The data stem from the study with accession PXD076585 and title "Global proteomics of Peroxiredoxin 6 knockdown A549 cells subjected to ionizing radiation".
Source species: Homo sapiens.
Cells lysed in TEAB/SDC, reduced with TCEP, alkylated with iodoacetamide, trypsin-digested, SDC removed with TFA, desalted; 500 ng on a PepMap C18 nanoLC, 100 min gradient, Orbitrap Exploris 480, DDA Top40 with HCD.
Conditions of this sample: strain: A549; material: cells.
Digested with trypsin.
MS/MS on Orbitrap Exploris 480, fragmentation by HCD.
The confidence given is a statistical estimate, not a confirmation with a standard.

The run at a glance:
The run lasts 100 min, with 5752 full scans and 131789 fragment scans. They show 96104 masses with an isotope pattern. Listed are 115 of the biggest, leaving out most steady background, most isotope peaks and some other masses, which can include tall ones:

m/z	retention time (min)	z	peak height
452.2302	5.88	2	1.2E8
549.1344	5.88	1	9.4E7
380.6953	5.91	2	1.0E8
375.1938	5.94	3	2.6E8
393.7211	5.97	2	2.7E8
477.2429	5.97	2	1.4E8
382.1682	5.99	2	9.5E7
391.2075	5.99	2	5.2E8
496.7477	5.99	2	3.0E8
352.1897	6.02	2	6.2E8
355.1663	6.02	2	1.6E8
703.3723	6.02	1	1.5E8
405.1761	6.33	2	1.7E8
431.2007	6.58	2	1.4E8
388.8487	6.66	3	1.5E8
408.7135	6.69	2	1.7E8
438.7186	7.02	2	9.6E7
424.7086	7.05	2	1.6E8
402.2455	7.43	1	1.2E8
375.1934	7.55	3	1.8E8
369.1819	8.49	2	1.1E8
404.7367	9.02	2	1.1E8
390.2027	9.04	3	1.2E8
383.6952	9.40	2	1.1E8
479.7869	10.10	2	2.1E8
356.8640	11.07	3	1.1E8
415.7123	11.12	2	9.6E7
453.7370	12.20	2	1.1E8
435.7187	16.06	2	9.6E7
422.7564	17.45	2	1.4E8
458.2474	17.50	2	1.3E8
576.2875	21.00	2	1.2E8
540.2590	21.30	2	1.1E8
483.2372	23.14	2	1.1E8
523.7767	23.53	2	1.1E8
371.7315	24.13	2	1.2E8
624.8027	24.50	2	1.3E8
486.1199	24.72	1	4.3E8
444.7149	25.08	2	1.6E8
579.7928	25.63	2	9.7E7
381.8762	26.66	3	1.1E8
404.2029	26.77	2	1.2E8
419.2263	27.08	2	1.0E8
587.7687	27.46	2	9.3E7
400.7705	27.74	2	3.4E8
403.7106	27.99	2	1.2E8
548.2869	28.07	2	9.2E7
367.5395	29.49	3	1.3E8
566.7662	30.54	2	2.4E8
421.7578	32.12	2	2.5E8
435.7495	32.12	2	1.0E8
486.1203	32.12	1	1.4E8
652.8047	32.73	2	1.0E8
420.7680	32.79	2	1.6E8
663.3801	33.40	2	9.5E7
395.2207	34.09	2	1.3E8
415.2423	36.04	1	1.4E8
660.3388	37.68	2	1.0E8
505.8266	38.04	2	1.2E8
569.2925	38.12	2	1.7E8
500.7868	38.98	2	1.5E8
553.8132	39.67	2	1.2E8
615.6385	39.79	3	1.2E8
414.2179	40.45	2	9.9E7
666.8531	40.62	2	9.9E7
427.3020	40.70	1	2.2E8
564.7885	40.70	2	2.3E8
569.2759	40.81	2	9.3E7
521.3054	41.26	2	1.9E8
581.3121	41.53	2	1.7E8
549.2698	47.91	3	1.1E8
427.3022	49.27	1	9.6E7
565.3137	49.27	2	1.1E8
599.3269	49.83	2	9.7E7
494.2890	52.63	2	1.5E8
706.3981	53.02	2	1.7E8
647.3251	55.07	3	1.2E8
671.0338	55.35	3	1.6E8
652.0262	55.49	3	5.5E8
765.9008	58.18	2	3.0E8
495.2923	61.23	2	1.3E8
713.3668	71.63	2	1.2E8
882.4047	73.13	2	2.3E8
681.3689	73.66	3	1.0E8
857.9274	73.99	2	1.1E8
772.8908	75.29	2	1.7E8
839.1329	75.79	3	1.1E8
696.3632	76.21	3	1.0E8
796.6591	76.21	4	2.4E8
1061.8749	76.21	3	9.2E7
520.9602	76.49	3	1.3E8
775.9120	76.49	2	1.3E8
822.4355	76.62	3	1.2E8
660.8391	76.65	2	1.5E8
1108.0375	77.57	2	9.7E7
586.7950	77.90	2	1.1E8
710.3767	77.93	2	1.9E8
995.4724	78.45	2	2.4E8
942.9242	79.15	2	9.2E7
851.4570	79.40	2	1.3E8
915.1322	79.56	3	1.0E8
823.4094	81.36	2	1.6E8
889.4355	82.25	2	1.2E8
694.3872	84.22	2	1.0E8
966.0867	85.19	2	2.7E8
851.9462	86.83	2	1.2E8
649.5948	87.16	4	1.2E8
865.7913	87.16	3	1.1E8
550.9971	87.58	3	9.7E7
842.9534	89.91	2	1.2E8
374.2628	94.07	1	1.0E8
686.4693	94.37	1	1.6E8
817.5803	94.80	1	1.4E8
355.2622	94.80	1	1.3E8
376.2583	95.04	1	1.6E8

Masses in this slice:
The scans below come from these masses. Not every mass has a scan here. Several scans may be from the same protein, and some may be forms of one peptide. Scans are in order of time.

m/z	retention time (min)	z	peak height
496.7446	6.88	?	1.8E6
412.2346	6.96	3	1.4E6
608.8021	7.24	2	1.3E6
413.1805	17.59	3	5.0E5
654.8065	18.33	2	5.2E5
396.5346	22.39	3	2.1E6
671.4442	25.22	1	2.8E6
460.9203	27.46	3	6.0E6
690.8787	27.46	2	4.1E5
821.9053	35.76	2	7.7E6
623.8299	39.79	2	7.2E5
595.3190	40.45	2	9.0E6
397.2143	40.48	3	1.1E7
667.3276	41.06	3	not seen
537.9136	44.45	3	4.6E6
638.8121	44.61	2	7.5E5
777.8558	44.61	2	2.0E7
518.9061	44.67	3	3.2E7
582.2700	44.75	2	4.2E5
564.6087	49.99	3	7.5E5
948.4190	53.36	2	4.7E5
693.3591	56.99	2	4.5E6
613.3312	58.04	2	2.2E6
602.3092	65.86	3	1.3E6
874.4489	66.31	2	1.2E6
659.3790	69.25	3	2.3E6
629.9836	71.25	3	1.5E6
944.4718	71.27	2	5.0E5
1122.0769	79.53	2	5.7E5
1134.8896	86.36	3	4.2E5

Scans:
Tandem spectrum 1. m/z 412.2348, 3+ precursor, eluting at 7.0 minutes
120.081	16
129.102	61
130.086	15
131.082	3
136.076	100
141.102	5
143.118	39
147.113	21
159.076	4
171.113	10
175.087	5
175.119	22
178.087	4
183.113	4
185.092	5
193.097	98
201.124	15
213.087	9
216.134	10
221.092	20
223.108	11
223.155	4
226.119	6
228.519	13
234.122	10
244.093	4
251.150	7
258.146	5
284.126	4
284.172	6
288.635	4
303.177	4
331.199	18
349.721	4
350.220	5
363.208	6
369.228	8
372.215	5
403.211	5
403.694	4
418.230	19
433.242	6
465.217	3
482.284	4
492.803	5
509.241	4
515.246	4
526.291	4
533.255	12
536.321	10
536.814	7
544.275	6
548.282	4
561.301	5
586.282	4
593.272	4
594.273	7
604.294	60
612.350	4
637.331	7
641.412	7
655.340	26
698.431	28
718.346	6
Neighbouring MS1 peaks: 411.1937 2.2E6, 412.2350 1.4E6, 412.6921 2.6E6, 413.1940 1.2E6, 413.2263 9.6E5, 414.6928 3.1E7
Top hit: YSASKPLK[+57.0215]GAR (0.45)
Protein: Adenosylhomocysteinase (AHCY, P23526), if the peptide is right
Peak identities:
136.08,Imm-Y
175.12,y1+
223.11,a2+
303.18,y3+
349.72,y6++
492.80,y9++
536.32,y10++
698.43,y6+

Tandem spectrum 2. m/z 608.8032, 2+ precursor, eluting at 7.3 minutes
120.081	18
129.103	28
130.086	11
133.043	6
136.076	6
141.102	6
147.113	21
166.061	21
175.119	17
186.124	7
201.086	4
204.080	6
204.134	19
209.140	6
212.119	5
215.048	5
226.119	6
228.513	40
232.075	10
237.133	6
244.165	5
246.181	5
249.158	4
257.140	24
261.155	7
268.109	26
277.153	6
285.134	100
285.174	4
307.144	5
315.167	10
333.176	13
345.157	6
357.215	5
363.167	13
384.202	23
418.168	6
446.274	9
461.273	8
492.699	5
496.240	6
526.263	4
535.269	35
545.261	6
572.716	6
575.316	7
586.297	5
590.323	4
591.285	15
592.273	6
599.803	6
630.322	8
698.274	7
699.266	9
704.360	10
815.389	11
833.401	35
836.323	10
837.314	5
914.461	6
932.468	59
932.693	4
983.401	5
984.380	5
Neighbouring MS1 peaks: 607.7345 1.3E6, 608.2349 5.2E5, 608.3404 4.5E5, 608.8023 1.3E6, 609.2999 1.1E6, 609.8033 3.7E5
Top hit: FHVEEEGK[+57.0215]GK (0.70)
Protein: Phosphoglycerate kinase 1 (PGK1, P00558), if the peptide is right
Peak identities:
120.08,Imm-F
129.10,y1-H2O+
130.09,y1-NH3+
147.11,y1+
186.12,y2-H2O+
204.13,y2+
209.14,int HV-CO
237.13,int HV
257.14,a2+
285.13,b2+
384.20,b3+
446.27,y4+
526.26,y9-H2O++
535.27,y9++
575.32,y5+
599.80,precursor-H2O++
704.36,y6+
815.39,y7-H2O+
833.40,y7+
914.46,y8-H2O+
932.47,y8+

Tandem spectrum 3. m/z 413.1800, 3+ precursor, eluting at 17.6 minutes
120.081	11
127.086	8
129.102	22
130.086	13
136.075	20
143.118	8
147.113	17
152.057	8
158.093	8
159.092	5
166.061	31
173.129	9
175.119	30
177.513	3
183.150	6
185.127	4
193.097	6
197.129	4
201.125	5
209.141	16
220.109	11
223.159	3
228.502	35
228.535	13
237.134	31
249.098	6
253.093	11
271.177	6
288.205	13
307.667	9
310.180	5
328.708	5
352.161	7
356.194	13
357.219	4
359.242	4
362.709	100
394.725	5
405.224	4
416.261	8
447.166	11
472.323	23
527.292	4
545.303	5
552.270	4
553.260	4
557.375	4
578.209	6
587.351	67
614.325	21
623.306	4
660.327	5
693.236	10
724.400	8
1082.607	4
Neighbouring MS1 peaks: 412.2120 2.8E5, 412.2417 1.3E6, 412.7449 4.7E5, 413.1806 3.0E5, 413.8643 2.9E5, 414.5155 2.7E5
Top hit: C[+57.0215]R[+0.9840]EMDEQIR (0.30)
Protein: Isoform 2 of Tropomyosin alpha-3 chain (TPM3, P06753-2) (or a close relative), if the peptide is right
Peak identities:
158.09,y1-NH3+
175.12,y1+
271.18,y2-NH3+
288.21,y2+
416.26,y3+
447.17,b3+
527.29,y4-H2O+
545.30,y4+
578.21,b4+
660.33,y5+
693.24,b5+

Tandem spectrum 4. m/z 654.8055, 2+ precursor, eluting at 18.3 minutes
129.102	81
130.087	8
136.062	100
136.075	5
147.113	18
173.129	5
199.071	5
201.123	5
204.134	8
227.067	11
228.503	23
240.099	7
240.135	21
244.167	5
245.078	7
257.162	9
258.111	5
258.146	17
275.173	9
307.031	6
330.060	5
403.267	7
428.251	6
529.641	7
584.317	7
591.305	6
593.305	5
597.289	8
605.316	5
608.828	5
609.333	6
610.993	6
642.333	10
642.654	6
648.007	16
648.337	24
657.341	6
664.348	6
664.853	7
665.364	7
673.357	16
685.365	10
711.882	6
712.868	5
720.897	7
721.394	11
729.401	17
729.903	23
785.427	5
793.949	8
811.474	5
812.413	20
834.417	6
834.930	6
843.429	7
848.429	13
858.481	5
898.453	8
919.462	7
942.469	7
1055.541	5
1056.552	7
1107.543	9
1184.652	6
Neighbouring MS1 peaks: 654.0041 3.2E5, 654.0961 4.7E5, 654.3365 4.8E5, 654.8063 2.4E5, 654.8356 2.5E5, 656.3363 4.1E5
Top hit: [-17.0265]-QQQEPTGEPSPK (0.90)
Protein: High mobility group protein HMGI-C (HMGA2, P52926)
Peak identities:
129.10,y1-H2O+
130.09,y1-NH3+
147.11,y1+
240.10,b2+
244.17,y2+
428.25,y4+
597.29,y6-NH3+
812.41,y8+

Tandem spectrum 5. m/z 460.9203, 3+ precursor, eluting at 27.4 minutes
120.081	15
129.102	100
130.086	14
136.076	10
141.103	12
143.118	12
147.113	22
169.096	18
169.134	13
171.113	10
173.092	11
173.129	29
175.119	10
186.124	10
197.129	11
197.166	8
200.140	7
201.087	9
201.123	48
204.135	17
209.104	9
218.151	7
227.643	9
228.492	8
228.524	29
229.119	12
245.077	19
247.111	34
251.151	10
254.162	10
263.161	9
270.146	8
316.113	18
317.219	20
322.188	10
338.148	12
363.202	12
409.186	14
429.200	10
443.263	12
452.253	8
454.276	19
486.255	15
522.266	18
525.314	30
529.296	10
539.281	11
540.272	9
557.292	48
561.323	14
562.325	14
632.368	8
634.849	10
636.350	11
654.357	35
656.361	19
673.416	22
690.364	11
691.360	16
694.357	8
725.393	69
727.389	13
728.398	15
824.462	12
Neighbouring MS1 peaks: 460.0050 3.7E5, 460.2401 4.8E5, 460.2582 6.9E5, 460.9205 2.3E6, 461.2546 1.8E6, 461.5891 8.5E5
Top hit: KLDEAVAEAHLGK (0.99)
Protein: Adenosylhomocysteinase (AHCY, P23526)
Peak identities:
129.10,y1-H2O+
130.09,y1-NH3+
147.11,y1+
186.12,y2-H2O+
204.14,y2+
227.64,y4++
263.16,y5++
270.15,b5-H2O++
316.11,int DEA
317.22,y3+
322.19,int AHL
338.15,int EAH
363.20,y7++
409.19,int AEAH
429.20,int LDEA
454.28,y4+
486.26,b4+
525.31,y5+
529.30,a5+
539.28,b5-H2O+
557.29,b5+
636.35,y6-H2O+
654.36,y6+
656.36,b6+
725.39,y7+
824.46,y8+

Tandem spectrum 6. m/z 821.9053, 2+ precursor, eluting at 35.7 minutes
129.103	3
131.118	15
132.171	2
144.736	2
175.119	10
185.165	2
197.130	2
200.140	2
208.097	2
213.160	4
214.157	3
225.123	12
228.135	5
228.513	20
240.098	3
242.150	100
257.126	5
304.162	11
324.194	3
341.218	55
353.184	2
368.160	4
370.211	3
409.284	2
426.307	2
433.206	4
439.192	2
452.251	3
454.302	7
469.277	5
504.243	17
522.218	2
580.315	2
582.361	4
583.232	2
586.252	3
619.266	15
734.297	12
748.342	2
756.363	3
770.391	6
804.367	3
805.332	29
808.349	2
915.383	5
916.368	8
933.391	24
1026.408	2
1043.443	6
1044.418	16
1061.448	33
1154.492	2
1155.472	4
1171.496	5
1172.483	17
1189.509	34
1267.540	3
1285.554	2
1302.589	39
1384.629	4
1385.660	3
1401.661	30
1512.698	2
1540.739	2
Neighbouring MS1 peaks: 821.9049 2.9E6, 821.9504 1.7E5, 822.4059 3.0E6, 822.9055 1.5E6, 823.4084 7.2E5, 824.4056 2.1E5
Top hit: IQVLQQQADDAEER (0.99)
Protein: Isoform 2 of Tropomyosin alpha-3 chain (TPM3, P06753-2) (or a close relative)
Peak identities:
175.12,y1+
185.17,int VL-CO
200.14,int QV-CO
213.16,int VL
214.16,a2+
225.12,b2-NH3+
228.14,int QV
242.15,b2+
257.13,int QQ
304.16,y2+
324.19,b3-NH3+
341.22,b3+
370.21,int LQQ
426.31,a4+
433.21,y3+
454.30,b4+
469.28,int QVLQ
504.24,y4+
522.22,y9-H2O++
582.36,b5+
586.25,y10-H2O++
619.27,y5+
734.30,y6+
756.36,y13-H2O++
805.33,y7+
915.38,y8-H2O+
916.37,y8-NH3+
933.39,y8+
1043.44,y9-H2O+
1044.42,y9-NH3+
1061.45,y9+
1171.50,y10-H2O+
1172.48,y10-NH3+
1189.51,y10+
1285.55,y11-NH3+
1302.59,y11+
1384.63,y12-NH3+
1401.66,y12+
1512.70,y13-NH3+

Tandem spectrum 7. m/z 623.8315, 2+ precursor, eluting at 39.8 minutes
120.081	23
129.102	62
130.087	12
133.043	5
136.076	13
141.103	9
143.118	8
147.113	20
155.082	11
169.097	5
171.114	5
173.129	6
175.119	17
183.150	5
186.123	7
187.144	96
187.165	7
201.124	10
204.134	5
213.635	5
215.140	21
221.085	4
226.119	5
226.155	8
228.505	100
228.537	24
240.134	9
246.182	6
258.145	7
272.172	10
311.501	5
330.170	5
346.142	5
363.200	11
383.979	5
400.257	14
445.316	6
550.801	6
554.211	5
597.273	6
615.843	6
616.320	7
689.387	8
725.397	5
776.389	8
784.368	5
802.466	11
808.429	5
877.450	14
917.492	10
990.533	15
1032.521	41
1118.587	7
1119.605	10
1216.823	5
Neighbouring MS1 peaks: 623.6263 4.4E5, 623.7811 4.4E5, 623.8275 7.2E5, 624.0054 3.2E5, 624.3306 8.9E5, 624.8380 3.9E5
Top hit: TIDDLEDK[+57.0215]LK (0.70)
Protein: Isoform 2 of Tropomyosin alpha-3 chain (TPM3, P06753-2), if the peptide is right
Peak identities:
129.10,y1-H2O+
130.09,y1-NH3+
147.11,y1+
187.14,a2+
215.14,b2+
330.17,b3+
445.32,y3+
689.39,y5+
802.47,y6+
917.49,y7+
1032.52,y8+

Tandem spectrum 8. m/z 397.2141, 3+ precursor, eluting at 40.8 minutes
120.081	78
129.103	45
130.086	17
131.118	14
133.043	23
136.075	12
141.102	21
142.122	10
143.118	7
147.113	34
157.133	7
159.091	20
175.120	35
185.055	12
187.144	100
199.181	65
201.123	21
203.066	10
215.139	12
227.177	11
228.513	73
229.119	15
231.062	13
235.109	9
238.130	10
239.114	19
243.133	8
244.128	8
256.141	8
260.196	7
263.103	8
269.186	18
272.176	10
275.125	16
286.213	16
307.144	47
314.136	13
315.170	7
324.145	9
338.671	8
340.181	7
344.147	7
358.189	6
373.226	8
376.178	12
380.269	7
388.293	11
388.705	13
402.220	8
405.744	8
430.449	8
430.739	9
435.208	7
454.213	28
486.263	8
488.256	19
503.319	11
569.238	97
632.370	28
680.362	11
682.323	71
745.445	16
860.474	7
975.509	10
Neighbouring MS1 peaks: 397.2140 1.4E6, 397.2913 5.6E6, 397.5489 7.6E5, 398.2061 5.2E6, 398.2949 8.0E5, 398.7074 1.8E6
Top hit: TIDDLEDKLK (0.99)
Protein: Isoform 2 of Tropomyosin alpha-3 chain (TPM3, P06753-2)
Peak identities:
129.10,y1-H2O+
130.09,y1-NH3+
147.11,y1+
187.14,a2+
215.14,b2+
260.20,y2+
344.15,int IDD
373.23,y6++
388.29,y3+
430.74,y7++
488.26,y8++
503.32,y4+
632.37,y5+
745.45,y6+
860.47,y7+
975.51,y8+

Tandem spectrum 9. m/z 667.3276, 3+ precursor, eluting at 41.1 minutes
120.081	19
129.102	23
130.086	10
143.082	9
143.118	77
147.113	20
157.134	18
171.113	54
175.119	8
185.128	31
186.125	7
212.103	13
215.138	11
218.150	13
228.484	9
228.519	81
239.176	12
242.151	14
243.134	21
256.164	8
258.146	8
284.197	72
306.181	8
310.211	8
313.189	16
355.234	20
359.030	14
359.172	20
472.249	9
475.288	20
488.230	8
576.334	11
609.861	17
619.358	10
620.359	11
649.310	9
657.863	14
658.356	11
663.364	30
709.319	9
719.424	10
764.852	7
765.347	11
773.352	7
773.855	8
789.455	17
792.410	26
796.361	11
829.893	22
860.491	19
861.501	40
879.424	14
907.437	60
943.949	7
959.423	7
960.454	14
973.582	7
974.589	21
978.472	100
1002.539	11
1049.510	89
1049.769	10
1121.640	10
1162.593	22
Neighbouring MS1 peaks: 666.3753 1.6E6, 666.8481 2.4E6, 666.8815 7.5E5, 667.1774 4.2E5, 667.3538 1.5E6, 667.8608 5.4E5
Top hit: IQ[+0.9840]VLQQQADDAEERAER (0.90)
Protein: Isoform 2 of Tropomyosin alpha-3 chain (TPM3, P06753-2) (or a close relative)
Peak identities:
175.12,y1+
215.14,a2+
243.13,b2+
488.23,y8++
709.32,y12++
773.35,y13++
773.86,y13++ iso1
829.89,y14++
879.42,y15++
943.95,y16++

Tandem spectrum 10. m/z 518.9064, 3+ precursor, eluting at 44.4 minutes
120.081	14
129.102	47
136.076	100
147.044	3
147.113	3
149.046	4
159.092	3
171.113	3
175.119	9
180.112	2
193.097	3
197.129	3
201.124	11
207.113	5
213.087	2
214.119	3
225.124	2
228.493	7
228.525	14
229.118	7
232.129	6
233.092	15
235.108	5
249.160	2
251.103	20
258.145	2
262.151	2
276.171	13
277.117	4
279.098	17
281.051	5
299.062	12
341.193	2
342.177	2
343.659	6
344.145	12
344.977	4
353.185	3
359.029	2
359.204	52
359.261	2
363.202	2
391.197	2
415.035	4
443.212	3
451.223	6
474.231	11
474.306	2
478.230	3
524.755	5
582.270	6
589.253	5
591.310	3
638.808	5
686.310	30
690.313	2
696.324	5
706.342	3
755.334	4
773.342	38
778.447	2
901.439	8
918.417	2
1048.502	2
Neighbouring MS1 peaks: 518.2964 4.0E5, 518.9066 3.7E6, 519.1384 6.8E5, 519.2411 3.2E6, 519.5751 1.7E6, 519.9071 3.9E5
Top hit: YDLDFKSPDDPSR (0.99)
Protein: Alpha-enolase (ENO1, P06733)
Peak identities:
120.08,Imm-F
136.08,Imm-Y
175.12,y1+
201.12,int DL-CO
213.09,int PD
229.12,int DL
251.10,a2+
262.15,y2+
276.17,int FK
279.10,b2+
341.19,y3-H2O+
342.18,y3-NH3+
343.66,y6++
344.15,int DLD
359.20,y3+
363.20,int FKS
391.20,int DFK
451.22,y8++
474.23,y4+
478.23,int DFKS
524.76,y9++
582.27,y10++
589.25,y5+
638.81,y11++
686.31,y6+
696.32,y12++
755.33,y7-H2O+
773.34,y7+
901.44,y8+
1048.50,y9+

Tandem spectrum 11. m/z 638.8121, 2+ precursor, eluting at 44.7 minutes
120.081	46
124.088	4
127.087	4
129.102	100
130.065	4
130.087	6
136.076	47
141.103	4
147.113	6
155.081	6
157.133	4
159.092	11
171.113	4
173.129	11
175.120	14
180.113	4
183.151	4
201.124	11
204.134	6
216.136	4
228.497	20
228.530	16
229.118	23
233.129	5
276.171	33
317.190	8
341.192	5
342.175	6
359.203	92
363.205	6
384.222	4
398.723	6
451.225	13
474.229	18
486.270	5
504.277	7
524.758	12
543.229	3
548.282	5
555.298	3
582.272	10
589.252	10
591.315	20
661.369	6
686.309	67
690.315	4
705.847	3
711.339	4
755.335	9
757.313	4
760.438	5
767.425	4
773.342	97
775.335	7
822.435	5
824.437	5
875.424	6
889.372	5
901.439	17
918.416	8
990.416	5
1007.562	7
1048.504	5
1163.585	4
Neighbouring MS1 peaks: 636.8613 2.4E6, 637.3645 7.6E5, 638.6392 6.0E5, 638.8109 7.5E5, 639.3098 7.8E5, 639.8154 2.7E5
Against scan 10, the neutral mass is about 278.09 Da lighter. Shared peaks include that scan's y5+, y6+, y7+, y8+, y8++, y9+, y9++ and y10++.
Top hit: LDFKSPDDPSR (0.99)
Protein: Alpha-enolase (ENO1, P06733)
Peak identities:
120.08,Imm-F
175.12,y1+
201.12,a2+
216.14,int KS
229.12,b2+
276.17,int FK
341.19,y3-H2O+
342.18,y3-NH3+
359.20,y3+
363.21,int FKS
451.23,y8++
474.23,y4+
486.27,b4-H2O+
504.28,b4+
524.76,y9++
582.27,y10++
589.25,y5+
591.32,b5+
686.31,y6+
755.34,y7-H2O+
773.34,y7+
901.44,y8+
918.42,b8+
1048.50,y9+

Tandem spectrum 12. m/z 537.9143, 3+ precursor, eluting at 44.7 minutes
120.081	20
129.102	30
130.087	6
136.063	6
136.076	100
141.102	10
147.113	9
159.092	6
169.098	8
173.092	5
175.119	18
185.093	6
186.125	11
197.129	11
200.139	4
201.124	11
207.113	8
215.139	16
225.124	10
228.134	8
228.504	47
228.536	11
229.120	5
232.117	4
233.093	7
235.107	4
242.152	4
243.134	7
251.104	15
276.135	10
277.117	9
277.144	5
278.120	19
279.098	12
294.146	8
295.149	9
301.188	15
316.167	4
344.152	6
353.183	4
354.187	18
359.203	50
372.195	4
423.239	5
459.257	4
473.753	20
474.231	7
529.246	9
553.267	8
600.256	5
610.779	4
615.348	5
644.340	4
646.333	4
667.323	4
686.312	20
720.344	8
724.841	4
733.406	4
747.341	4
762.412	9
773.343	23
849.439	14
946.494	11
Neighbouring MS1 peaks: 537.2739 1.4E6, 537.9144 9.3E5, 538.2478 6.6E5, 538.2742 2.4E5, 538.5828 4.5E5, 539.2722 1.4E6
Relative to scan 10, this peptide measures about 57.02 Da heavier. The peaks in common include that scan's b2+, y1+, y3+, y4+, y6+ and y7+. Shifted by that mass, divided by the ion's charge: that scan's y9++ to 553.27, y10++ to 610.78, y11++ to 667.32, y12++ to 724.84.
Top hit: YDLDFK[+57.0215]SPDDPSR (0.70)
Protein: Alpha-enolase (ENO1, P06733), if the peptide is right
Peak identities:
120.08,Imm-F
136.08,Imm-Y
175.12,y1+
251.10,a2+
279.10,b2+
359.20,y3+
474.23,y4+
553.27,y9++
610.78,y10++
667.32,y11++
686.31,y6+
724.84,y12++
773.34,y7+

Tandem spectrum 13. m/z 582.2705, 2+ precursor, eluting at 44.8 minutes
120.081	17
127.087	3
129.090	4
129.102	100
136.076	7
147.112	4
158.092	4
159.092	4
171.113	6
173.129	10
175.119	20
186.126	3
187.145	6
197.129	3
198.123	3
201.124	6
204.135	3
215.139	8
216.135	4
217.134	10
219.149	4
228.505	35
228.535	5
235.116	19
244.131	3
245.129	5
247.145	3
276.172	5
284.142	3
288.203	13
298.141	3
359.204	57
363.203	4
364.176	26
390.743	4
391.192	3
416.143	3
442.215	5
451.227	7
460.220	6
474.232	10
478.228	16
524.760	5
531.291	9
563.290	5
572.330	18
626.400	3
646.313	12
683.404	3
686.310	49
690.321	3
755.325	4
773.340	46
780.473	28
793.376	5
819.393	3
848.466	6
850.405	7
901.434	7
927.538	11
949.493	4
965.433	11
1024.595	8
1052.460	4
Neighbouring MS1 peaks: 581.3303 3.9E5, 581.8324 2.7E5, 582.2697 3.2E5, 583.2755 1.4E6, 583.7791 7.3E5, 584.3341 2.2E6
Relative to scan 11, the neutral mass is about 113.08 Da lighter. The peaks in common include that scan's y1+, y3+, y4+, y6+, y7+, y8+, y8++ and y9++. Moved by the same mass: scan 11's b4+ to 391.19 (b3+ here), b5+ to 478.23 (b4+ here).
Top hit: DFKSPDDPSR (0.99)
Protein: Alpha-enolase (ENO1, P06733)
Peak identities:
120.08,Imm-F
158.09,y1-NH3+
175.12,y1+
245.13,y2-NH3+
359.20,y3+
363.20,a3+
391.19,b3+
442.22,y8-H2O++
451.23,y8++
460.22,b4-H2O+
474.23,y4+
478.23,b4+
524.76,y9++
686.31,y6+
690.32,b6+
755.33,y7-H2O+
773.34,y7+
901.43,y8+

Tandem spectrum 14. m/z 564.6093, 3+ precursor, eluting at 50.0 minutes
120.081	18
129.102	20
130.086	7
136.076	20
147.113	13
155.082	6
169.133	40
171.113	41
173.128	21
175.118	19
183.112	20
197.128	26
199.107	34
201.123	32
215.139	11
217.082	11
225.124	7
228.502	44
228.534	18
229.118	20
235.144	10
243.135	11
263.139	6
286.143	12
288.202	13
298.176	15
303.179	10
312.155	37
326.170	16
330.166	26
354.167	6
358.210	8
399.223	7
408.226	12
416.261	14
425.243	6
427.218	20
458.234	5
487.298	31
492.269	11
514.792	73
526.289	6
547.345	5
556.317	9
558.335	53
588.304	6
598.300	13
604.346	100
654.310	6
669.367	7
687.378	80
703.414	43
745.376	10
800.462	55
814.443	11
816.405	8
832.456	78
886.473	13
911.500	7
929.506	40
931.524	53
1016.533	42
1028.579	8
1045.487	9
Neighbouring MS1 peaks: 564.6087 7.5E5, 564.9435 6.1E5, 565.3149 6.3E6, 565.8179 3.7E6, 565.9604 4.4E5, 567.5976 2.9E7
Top hit: LGDVYVNDAFGTAH[+57.0215]R (0.35)
Protein: Phosphoglycerate kinase 1 (PGK1, P00558) (or a close relative), if the peptide is right
Peak identities:
120.08,Imm-F
136.08,Imm-Y
171.11,b2+
175.12,y1+
286.14,b3+
598.30,y5+
654.31,y11++
745.38,y6+
816.41,y7+
1045.49,y9+

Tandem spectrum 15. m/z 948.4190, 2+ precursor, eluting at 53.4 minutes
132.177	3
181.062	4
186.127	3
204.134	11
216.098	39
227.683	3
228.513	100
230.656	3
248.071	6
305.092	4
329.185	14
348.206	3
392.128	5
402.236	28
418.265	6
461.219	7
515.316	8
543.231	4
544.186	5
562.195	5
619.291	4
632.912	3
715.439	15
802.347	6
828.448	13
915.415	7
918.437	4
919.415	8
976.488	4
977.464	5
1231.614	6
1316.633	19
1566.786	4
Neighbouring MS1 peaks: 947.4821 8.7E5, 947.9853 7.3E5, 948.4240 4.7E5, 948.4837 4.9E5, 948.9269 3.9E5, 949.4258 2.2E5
Top hit: SC[+57.0215]GSSTPDEFPTDIPGTK (0.90)
Protein: Eukaryotic translation initiation factor 2 subunit 3 (EIF2S3, P41091)
Peak identities:
248.07,b2+
305.09,b3+
392.13,b4+
402.24,y4+
515.32,y5+
562.20,b6-H2O+
828.45,y8+
1316.63,y12+

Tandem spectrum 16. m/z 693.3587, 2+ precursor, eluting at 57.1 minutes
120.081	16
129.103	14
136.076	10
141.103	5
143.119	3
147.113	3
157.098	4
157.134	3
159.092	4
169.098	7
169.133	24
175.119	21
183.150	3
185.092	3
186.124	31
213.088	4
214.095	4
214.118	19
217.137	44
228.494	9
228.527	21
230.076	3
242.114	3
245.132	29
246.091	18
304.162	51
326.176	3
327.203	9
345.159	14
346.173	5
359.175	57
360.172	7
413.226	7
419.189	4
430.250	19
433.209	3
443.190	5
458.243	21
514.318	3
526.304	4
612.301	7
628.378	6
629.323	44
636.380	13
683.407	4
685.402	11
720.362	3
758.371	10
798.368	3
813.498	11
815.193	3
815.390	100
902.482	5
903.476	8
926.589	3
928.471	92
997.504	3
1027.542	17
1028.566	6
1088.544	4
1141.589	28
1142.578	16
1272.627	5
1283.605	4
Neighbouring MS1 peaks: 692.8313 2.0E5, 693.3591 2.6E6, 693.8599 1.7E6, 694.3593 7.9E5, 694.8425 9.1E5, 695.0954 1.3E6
Top hit: IMNVIGEPIDER (0.99)
Protein: ATP synthase F(1) complex subunit beta, mitochondrial (ATP5F1B, P06576)
Peak identities:
175.12,y1+
186.12,int NV-CO
214.12,int NV
217.14,a2+
245.13,b2+
246.09,int MN
304.16,y2+
327.20,int NVI
345.16,int MNV
359.18,b3+
419.19,y3+
430.25,a4+
458.24,b4+
612.30,y5-NH3+
629.32,y5+
758.37,y6+
798.37,y7-NH3+
815.39,y7+
928.47,y8+
1027.54,y9+
1141.59,y10+
1272.63,y11+

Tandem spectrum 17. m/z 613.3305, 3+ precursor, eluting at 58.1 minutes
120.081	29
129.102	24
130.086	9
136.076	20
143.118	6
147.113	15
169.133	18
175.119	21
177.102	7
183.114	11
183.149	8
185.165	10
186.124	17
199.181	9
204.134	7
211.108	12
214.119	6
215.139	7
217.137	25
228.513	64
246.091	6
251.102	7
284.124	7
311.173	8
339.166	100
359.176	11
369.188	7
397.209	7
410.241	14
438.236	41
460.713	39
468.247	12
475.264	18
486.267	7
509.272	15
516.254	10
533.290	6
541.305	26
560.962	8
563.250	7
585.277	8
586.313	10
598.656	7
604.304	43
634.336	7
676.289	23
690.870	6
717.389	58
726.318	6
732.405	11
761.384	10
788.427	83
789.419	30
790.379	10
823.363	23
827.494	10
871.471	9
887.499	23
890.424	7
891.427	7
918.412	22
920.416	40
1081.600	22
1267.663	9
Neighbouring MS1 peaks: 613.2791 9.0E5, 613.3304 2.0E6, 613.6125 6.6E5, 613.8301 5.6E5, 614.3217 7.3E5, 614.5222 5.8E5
Top hit: IMNVIGEPID[+57.0215]ERGPIK (0.20); or IMNVIGEPIDE[+57.0215]RGPIK (0.15)
The site of the modification is ambiguous.
Protein: ATP synthase F(1) complex subunit beta, mitochondrial (ATP5F1B, P06576), if the peptide is right
Peak identities, taking the likeliest candidate:
129.10,y1-H2O+
130.09,y1-NH3+
147.11,y1+
217.14,a2+
359.18,b3+
541.31,y9++
634.34,y11++
690.87,y12++
788.43,y14-H2O++
871.47,y7+
1081.60,y9+
1267.66,y11+

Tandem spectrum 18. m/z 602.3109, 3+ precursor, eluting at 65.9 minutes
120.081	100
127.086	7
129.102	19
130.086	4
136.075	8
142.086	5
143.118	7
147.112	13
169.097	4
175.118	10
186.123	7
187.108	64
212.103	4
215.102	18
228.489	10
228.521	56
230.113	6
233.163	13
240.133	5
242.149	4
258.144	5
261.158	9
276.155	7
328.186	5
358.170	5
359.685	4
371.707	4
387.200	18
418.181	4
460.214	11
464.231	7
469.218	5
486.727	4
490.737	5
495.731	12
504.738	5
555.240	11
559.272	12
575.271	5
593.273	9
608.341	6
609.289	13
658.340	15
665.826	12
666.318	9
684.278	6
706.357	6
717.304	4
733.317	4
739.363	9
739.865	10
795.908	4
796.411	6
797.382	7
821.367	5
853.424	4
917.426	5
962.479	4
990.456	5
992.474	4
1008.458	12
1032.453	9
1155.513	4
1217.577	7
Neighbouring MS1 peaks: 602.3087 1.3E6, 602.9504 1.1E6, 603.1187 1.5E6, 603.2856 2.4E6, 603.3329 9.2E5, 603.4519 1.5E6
Top hit: DVLFLK[+57.0215]DC[+57.0215]VGPEVEK (0.70)
Protein: Phosphoglycerate kinase 1 (PGK1, P00558), if the peptide is right
Peak identities:
120.08,Imm-F
129.10,y1-H2O+
130.09,y1-NH3+
147.11,y1+
187.11,a2+
215.10,b2+
233.16,int LF-CO
258.14,y2-H2O+
261.16,int LF
276.16,y2+
328.19,b3+
609.29,y10++
658.34,y6+
665.83,y11++
739.36,y12++
739.87,y12++ iso1
795.91,y13++
796.41,y13++ iso1
917.43,y8+
1032.45,y9+
1217.58,y10+

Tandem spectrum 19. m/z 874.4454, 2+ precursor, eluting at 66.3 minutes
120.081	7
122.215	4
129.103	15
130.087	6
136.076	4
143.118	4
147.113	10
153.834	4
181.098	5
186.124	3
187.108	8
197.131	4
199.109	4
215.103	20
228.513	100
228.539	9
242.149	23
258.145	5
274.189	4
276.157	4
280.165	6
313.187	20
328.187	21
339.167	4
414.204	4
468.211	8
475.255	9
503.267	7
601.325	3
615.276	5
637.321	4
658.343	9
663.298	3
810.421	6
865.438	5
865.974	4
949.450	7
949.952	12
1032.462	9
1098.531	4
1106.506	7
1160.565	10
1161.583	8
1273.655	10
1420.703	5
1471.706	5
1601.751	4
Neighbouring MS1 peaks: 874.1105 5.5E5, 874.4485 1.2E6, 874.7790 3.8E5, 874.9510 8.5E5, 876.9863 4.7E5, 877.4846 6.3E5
Top hit: DVLFLKDC[+57.0215]VGPEVEK (0.99)
Protein: Phosphoglycerate kinase 1 (PGK1, P00558)
Peak identities:
120.08,Imm-F
129.10,y1-H2O+
130.09,y1-NH3+
147.11,y1+
187.11,a2+
215.10,b2+
258.15,y2-H2O+
276.16,y2+
328.19,b3+
475.26,b4+
601.33,y5+
637.32,y11++
658.34,y6+
865.44,precursor-H2O++
1032.46,y9+
1160.57,y10+
1273.66,y11+
1420.70,y12+

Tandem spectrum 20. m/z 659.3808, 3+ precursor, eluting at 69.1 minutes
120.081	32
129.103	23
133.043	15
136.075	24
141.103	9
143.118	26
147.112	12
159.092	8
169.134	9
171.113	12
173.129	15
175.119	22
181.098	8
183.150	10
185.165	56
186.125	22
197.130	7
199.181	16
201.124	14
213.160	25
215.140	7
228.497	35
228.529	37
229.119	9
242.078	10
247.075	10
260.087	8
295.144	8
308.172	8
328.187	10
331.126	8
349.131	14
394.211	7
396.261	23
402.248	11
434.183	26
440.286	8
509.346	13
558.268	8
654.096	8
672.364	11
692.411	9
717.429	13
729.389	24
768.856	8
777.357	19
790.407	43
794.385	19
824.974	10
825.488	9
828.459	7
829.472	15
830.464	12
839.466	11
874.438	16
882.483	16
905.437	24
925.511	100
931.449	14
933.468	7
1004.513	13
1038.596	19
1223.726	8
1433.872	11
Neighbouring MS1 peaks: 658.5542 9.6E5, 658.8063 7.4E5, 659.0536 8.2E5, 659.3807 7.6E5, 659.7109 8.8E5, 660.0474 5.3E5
Top hit: VLDSGAPIK[+57.0215]IPVGPETLGR (0.75)
Protein: ATP synthase F(1) complex subunit beta, mitochondrial (ATP5F1B, P06576), if the peptide is right
Peak identities:
175.12,y1+
185.17,a2+
213.16,b2+
242.08,int DSG-H2O
260.09,int DSG
328.19,b3+
331.13,int DSGA
396.26,int PIK[+57.0215]
509.35,int PIK[+57.0215]I
672.36,y6+
692.41,b14-H2O++
717.43,y13++
729.39,y7+
824.97,y16++
828.46,y8+
882.48,y17++
925.51,y9+
1038.60,y10+

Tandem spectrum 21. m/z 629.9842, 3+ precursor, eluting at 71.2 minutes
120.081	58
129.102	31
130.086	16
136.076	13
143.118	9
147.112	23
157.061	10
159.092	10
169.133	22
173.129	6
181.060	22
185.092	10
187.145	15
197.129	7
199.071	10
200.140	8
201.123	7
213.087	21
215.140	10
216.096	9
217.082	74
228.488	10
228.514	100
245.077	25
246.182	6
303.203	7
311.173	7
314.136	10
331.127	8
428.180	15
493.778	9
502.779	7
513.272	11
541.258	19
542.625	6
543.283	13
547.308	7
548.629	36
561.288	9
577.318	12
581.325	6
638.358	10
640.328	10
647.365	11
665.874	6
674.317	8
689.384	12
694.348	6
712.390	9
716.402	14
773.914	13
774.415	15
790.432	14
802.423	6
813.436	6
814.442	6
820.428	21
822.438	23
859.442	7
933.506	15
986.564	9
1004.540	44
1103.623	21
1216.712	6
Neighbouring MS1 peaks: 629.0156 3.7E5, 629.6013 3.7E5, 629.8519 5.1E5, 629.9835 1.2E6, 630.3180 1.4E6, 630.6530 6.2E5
Top hit: DEPDTNLVALMKEEGVK (0.99)
Protein: Activator of 90 kDa heat shock protein ATPase homolog 1 (AHSA1, O95433)
Peak identities:
129.10,y1-H2O+
130.09,y1-NH3+
147.11,y1+
217.08,a2+
245.08,b2+
246.18,y2+
303.20,y3+
314.14,a3+
331.13,int DTN
428.18,int PDTN
493.78,y9-H2O++
502.78,y9++
541.26,int PDTNL
543.28,y5-H2O+
548.63,y15+++
561.29,y5+
640.33,int PDTNLV
665.87,y12++
689.38,y6+
716.40,y13++
773.91,y14++
774.42,y14++ iso1
802.42,y7-H2O+
813.44,y15-H2O++
820.43,y7+
822.44,y15++
933.51,y8+
1004.54,y9+
1103.62,y10+
1216.71,y11+

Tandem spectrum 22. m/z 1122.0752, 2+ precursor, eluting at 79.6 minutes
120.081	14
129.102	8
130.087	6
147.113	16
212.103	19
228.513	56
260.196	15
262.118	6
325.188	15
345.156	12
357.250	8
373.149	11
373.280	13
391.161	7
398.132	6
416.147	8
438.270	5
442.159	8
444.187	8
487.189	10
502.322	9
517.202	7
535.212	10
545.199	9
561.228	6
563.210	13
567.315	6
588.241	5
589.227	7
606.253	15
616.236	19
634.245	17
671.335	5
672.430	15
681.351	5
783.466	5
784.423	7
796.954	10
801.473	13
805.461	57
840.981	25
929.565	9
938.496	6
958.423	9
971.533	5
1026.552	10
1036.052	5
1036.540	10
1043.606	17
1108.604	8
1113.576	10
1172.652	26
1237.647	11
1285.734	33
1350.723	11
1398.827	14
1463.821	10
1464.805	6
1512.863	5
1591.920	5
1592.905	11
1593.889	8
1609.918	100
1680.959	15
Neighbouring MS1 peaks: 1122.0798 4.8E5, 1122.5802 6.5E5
Top hit: GDEGGFAPNILENKEGLELLK (0.99)
Protein: Alpha-enolase (ENO1, P06733)
Peak identities:
120.08,Imm-F
129.10,y1-H2O+
130.09,y1-NH3+
147.11,y1+
212.10,int PN
260.20,y2+
262.12,int GGF
325.19,int PNI
373.28,y3+
391.16,int EGGF
398.13,b5-H2O+
438.27,int PNIL
502.32,y4+
535.21,a6+
545.20,b6-H2O+
563.21,b6+
567.32,int PNILE
606.25,a7+
616.24,b7-H2O+
634.25,b7+
672.43,y6+
783.47,y7-H2O+
796.95,y14-NH3++
801.47,y7+
805.46,y14++
840.98,y15++
929.57,y8+
958.42,b10+
971.53,y18++
1036.05,y19++
1043.61,y9+
1113.58,precursor-NH3++
1172.65,y10+
1285.73,y11+
1398.83,y12+
1512.86,y13+
1591.92,y14-H2O+
1592.91,y14-NH3+
1609.92,y14+
1680.96,y15+

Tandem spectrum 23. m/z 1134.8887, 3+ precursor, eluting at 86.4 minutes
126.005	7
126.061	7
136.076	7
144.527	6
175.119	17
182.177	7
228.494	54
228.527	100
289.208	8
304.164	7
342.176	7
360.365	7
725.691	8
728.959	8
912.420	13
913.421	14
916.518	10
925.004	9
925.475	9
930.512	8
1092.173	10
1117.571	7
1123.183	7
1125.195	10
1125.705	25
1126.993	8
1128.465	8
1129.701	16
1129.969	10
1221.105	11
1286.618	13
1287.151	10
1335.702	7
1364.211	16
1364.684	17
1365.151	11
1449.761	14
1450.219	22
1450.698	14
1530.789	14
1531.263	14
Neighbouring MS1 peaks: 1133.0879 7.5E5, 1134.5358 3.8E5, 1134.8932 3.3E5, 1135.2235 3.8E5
Top hit: QAAAYGLGVMAQ[+0.9840]YGGDNYRPFC[+57.0215]TEALPLLVR (0.25); or QAAAYGLGVMAQYGGDN[+0.9840]YRPFC[+57.0215]TEALPLLVR (0.25)
The site of the modification is ambiguous.
Protein: Importin-5 (IPO5, O00410), if the peptide is right
Peak identities, taking the likeliest candidate:
136.08,Imm-Y
175.12,y1+
342.18,b4+
925.00,y15++
1221.11,y21++
1286.62,y22++
1364.68,y24++
1531.26,y27++

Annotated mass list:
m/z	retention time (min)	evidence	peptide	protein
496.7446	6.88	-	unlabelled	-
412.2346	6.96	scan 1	YSASKPLK[+57.0215]GAR (only a guess)	AHCY, if the peptide is right
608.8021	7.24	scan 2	FHVEEEGK[+57.0215]GK (uncertain)	PGK1, if the peptide is right
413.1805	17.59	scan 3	C[+57.0215]R[+0.9840]EMDEQIR (only a guess)	TPM3 (or a close relative), if the peptide is right
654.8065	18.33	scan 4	[-17.0265]-QQQEPTGEPSPK	HMGA2
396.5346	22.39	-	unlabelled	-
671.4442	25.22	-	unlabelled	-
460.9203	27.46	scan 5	KLDEAVAEAHLGK	AHCY
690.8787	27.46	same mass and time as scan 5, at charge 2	KLDEAVAEAHLGK	AHCY
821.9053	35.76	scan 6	IQVLQQQADDAEER	TPM3 (or a close relative)
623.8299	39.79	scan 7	TIDDLEDK[+57.0215]LK (uncertain)	TPM3, if the peptide is right
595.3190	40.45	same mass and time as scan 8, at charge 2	TIDDLEDKLK	TPM3
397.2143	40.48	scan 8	TIDDLEDKLK	TPM3
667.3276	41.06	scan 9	IQ[+0.9840]VLQQQADDAEERAER	TPM3 (or a close relative)
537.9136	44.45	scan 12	YDLDFK[+57.0215]SPDDPSR (uncertain)	ENO1, if the peptide is right
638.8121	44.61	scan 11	LDFKSPDDPSR	ENO1
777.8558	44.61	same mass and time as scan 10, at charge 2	YDLDFKSPDDPSR	ENO1
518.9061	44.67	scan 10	YDLDFKSPDDPSR	ENO1
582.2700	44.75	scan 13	DFKSPDDPSR	ENO1
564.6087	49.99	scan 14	LGDVYVNDAFGTAH[+57.0215]R (only a guess)	PGK1 (or a close relative), if the peptide is right
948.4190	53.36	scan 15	SC[+57.0215]GSSTPDEFPTDIPGTK	EIF2S3
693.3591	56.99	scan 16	IMNVIGEPIDER	ATP5F1B
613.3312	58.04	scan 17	IMNVIGEPID[+57.0215]ERGPIK (only a guess)	ATP5F1B, if the peptide is right
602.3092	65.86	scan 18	DVLFLK[+57.0215]DC[+57.0215]VGPEVEK (uncertain)	PGK1, if the peptide is right
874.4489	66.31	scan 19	DVLFLKDC[+57.0215]VGPEVEK	PGK1
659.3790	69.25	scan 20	VLDSGAPIK[+57.0215]IPVGPETLGR (uncertain)	ATP5F1B, if the peptide is right
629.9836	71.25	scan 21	DEPDTNLVALMKEEGVK	AHSA1
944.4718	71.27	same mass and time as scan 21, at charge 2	DEPDTNLVALMKEEGVK	AHSA1
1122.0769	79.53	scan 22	GDEGGFAPNILENKEGLELLK	ENO1
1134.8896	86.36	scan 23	QAAAYGLGVMAQ[+0.9840]YGGDNYRPFC[+57.0215]TEALPLLVR (only a guess)	IPO5, if the peptide is right

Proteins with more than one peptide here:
- Scans 6, 8 and 9: 3 peptides of Isoform 2 of Tropomyosin alpha-3 chain (TPM3, P06753-2). These scans cover residues 14-30 and 216-225 of its 248 residues. 2 of the peptides could also come from a close relative. Scans 3 and 7 may belong here too.
- Scans 10, 11, 13 and 22: 4 peptides of Alpha-enolase (ENO1, P06733). These scans cover residues 208-228 and 257-269 of its 434 residues. Scan 12 may belong here too.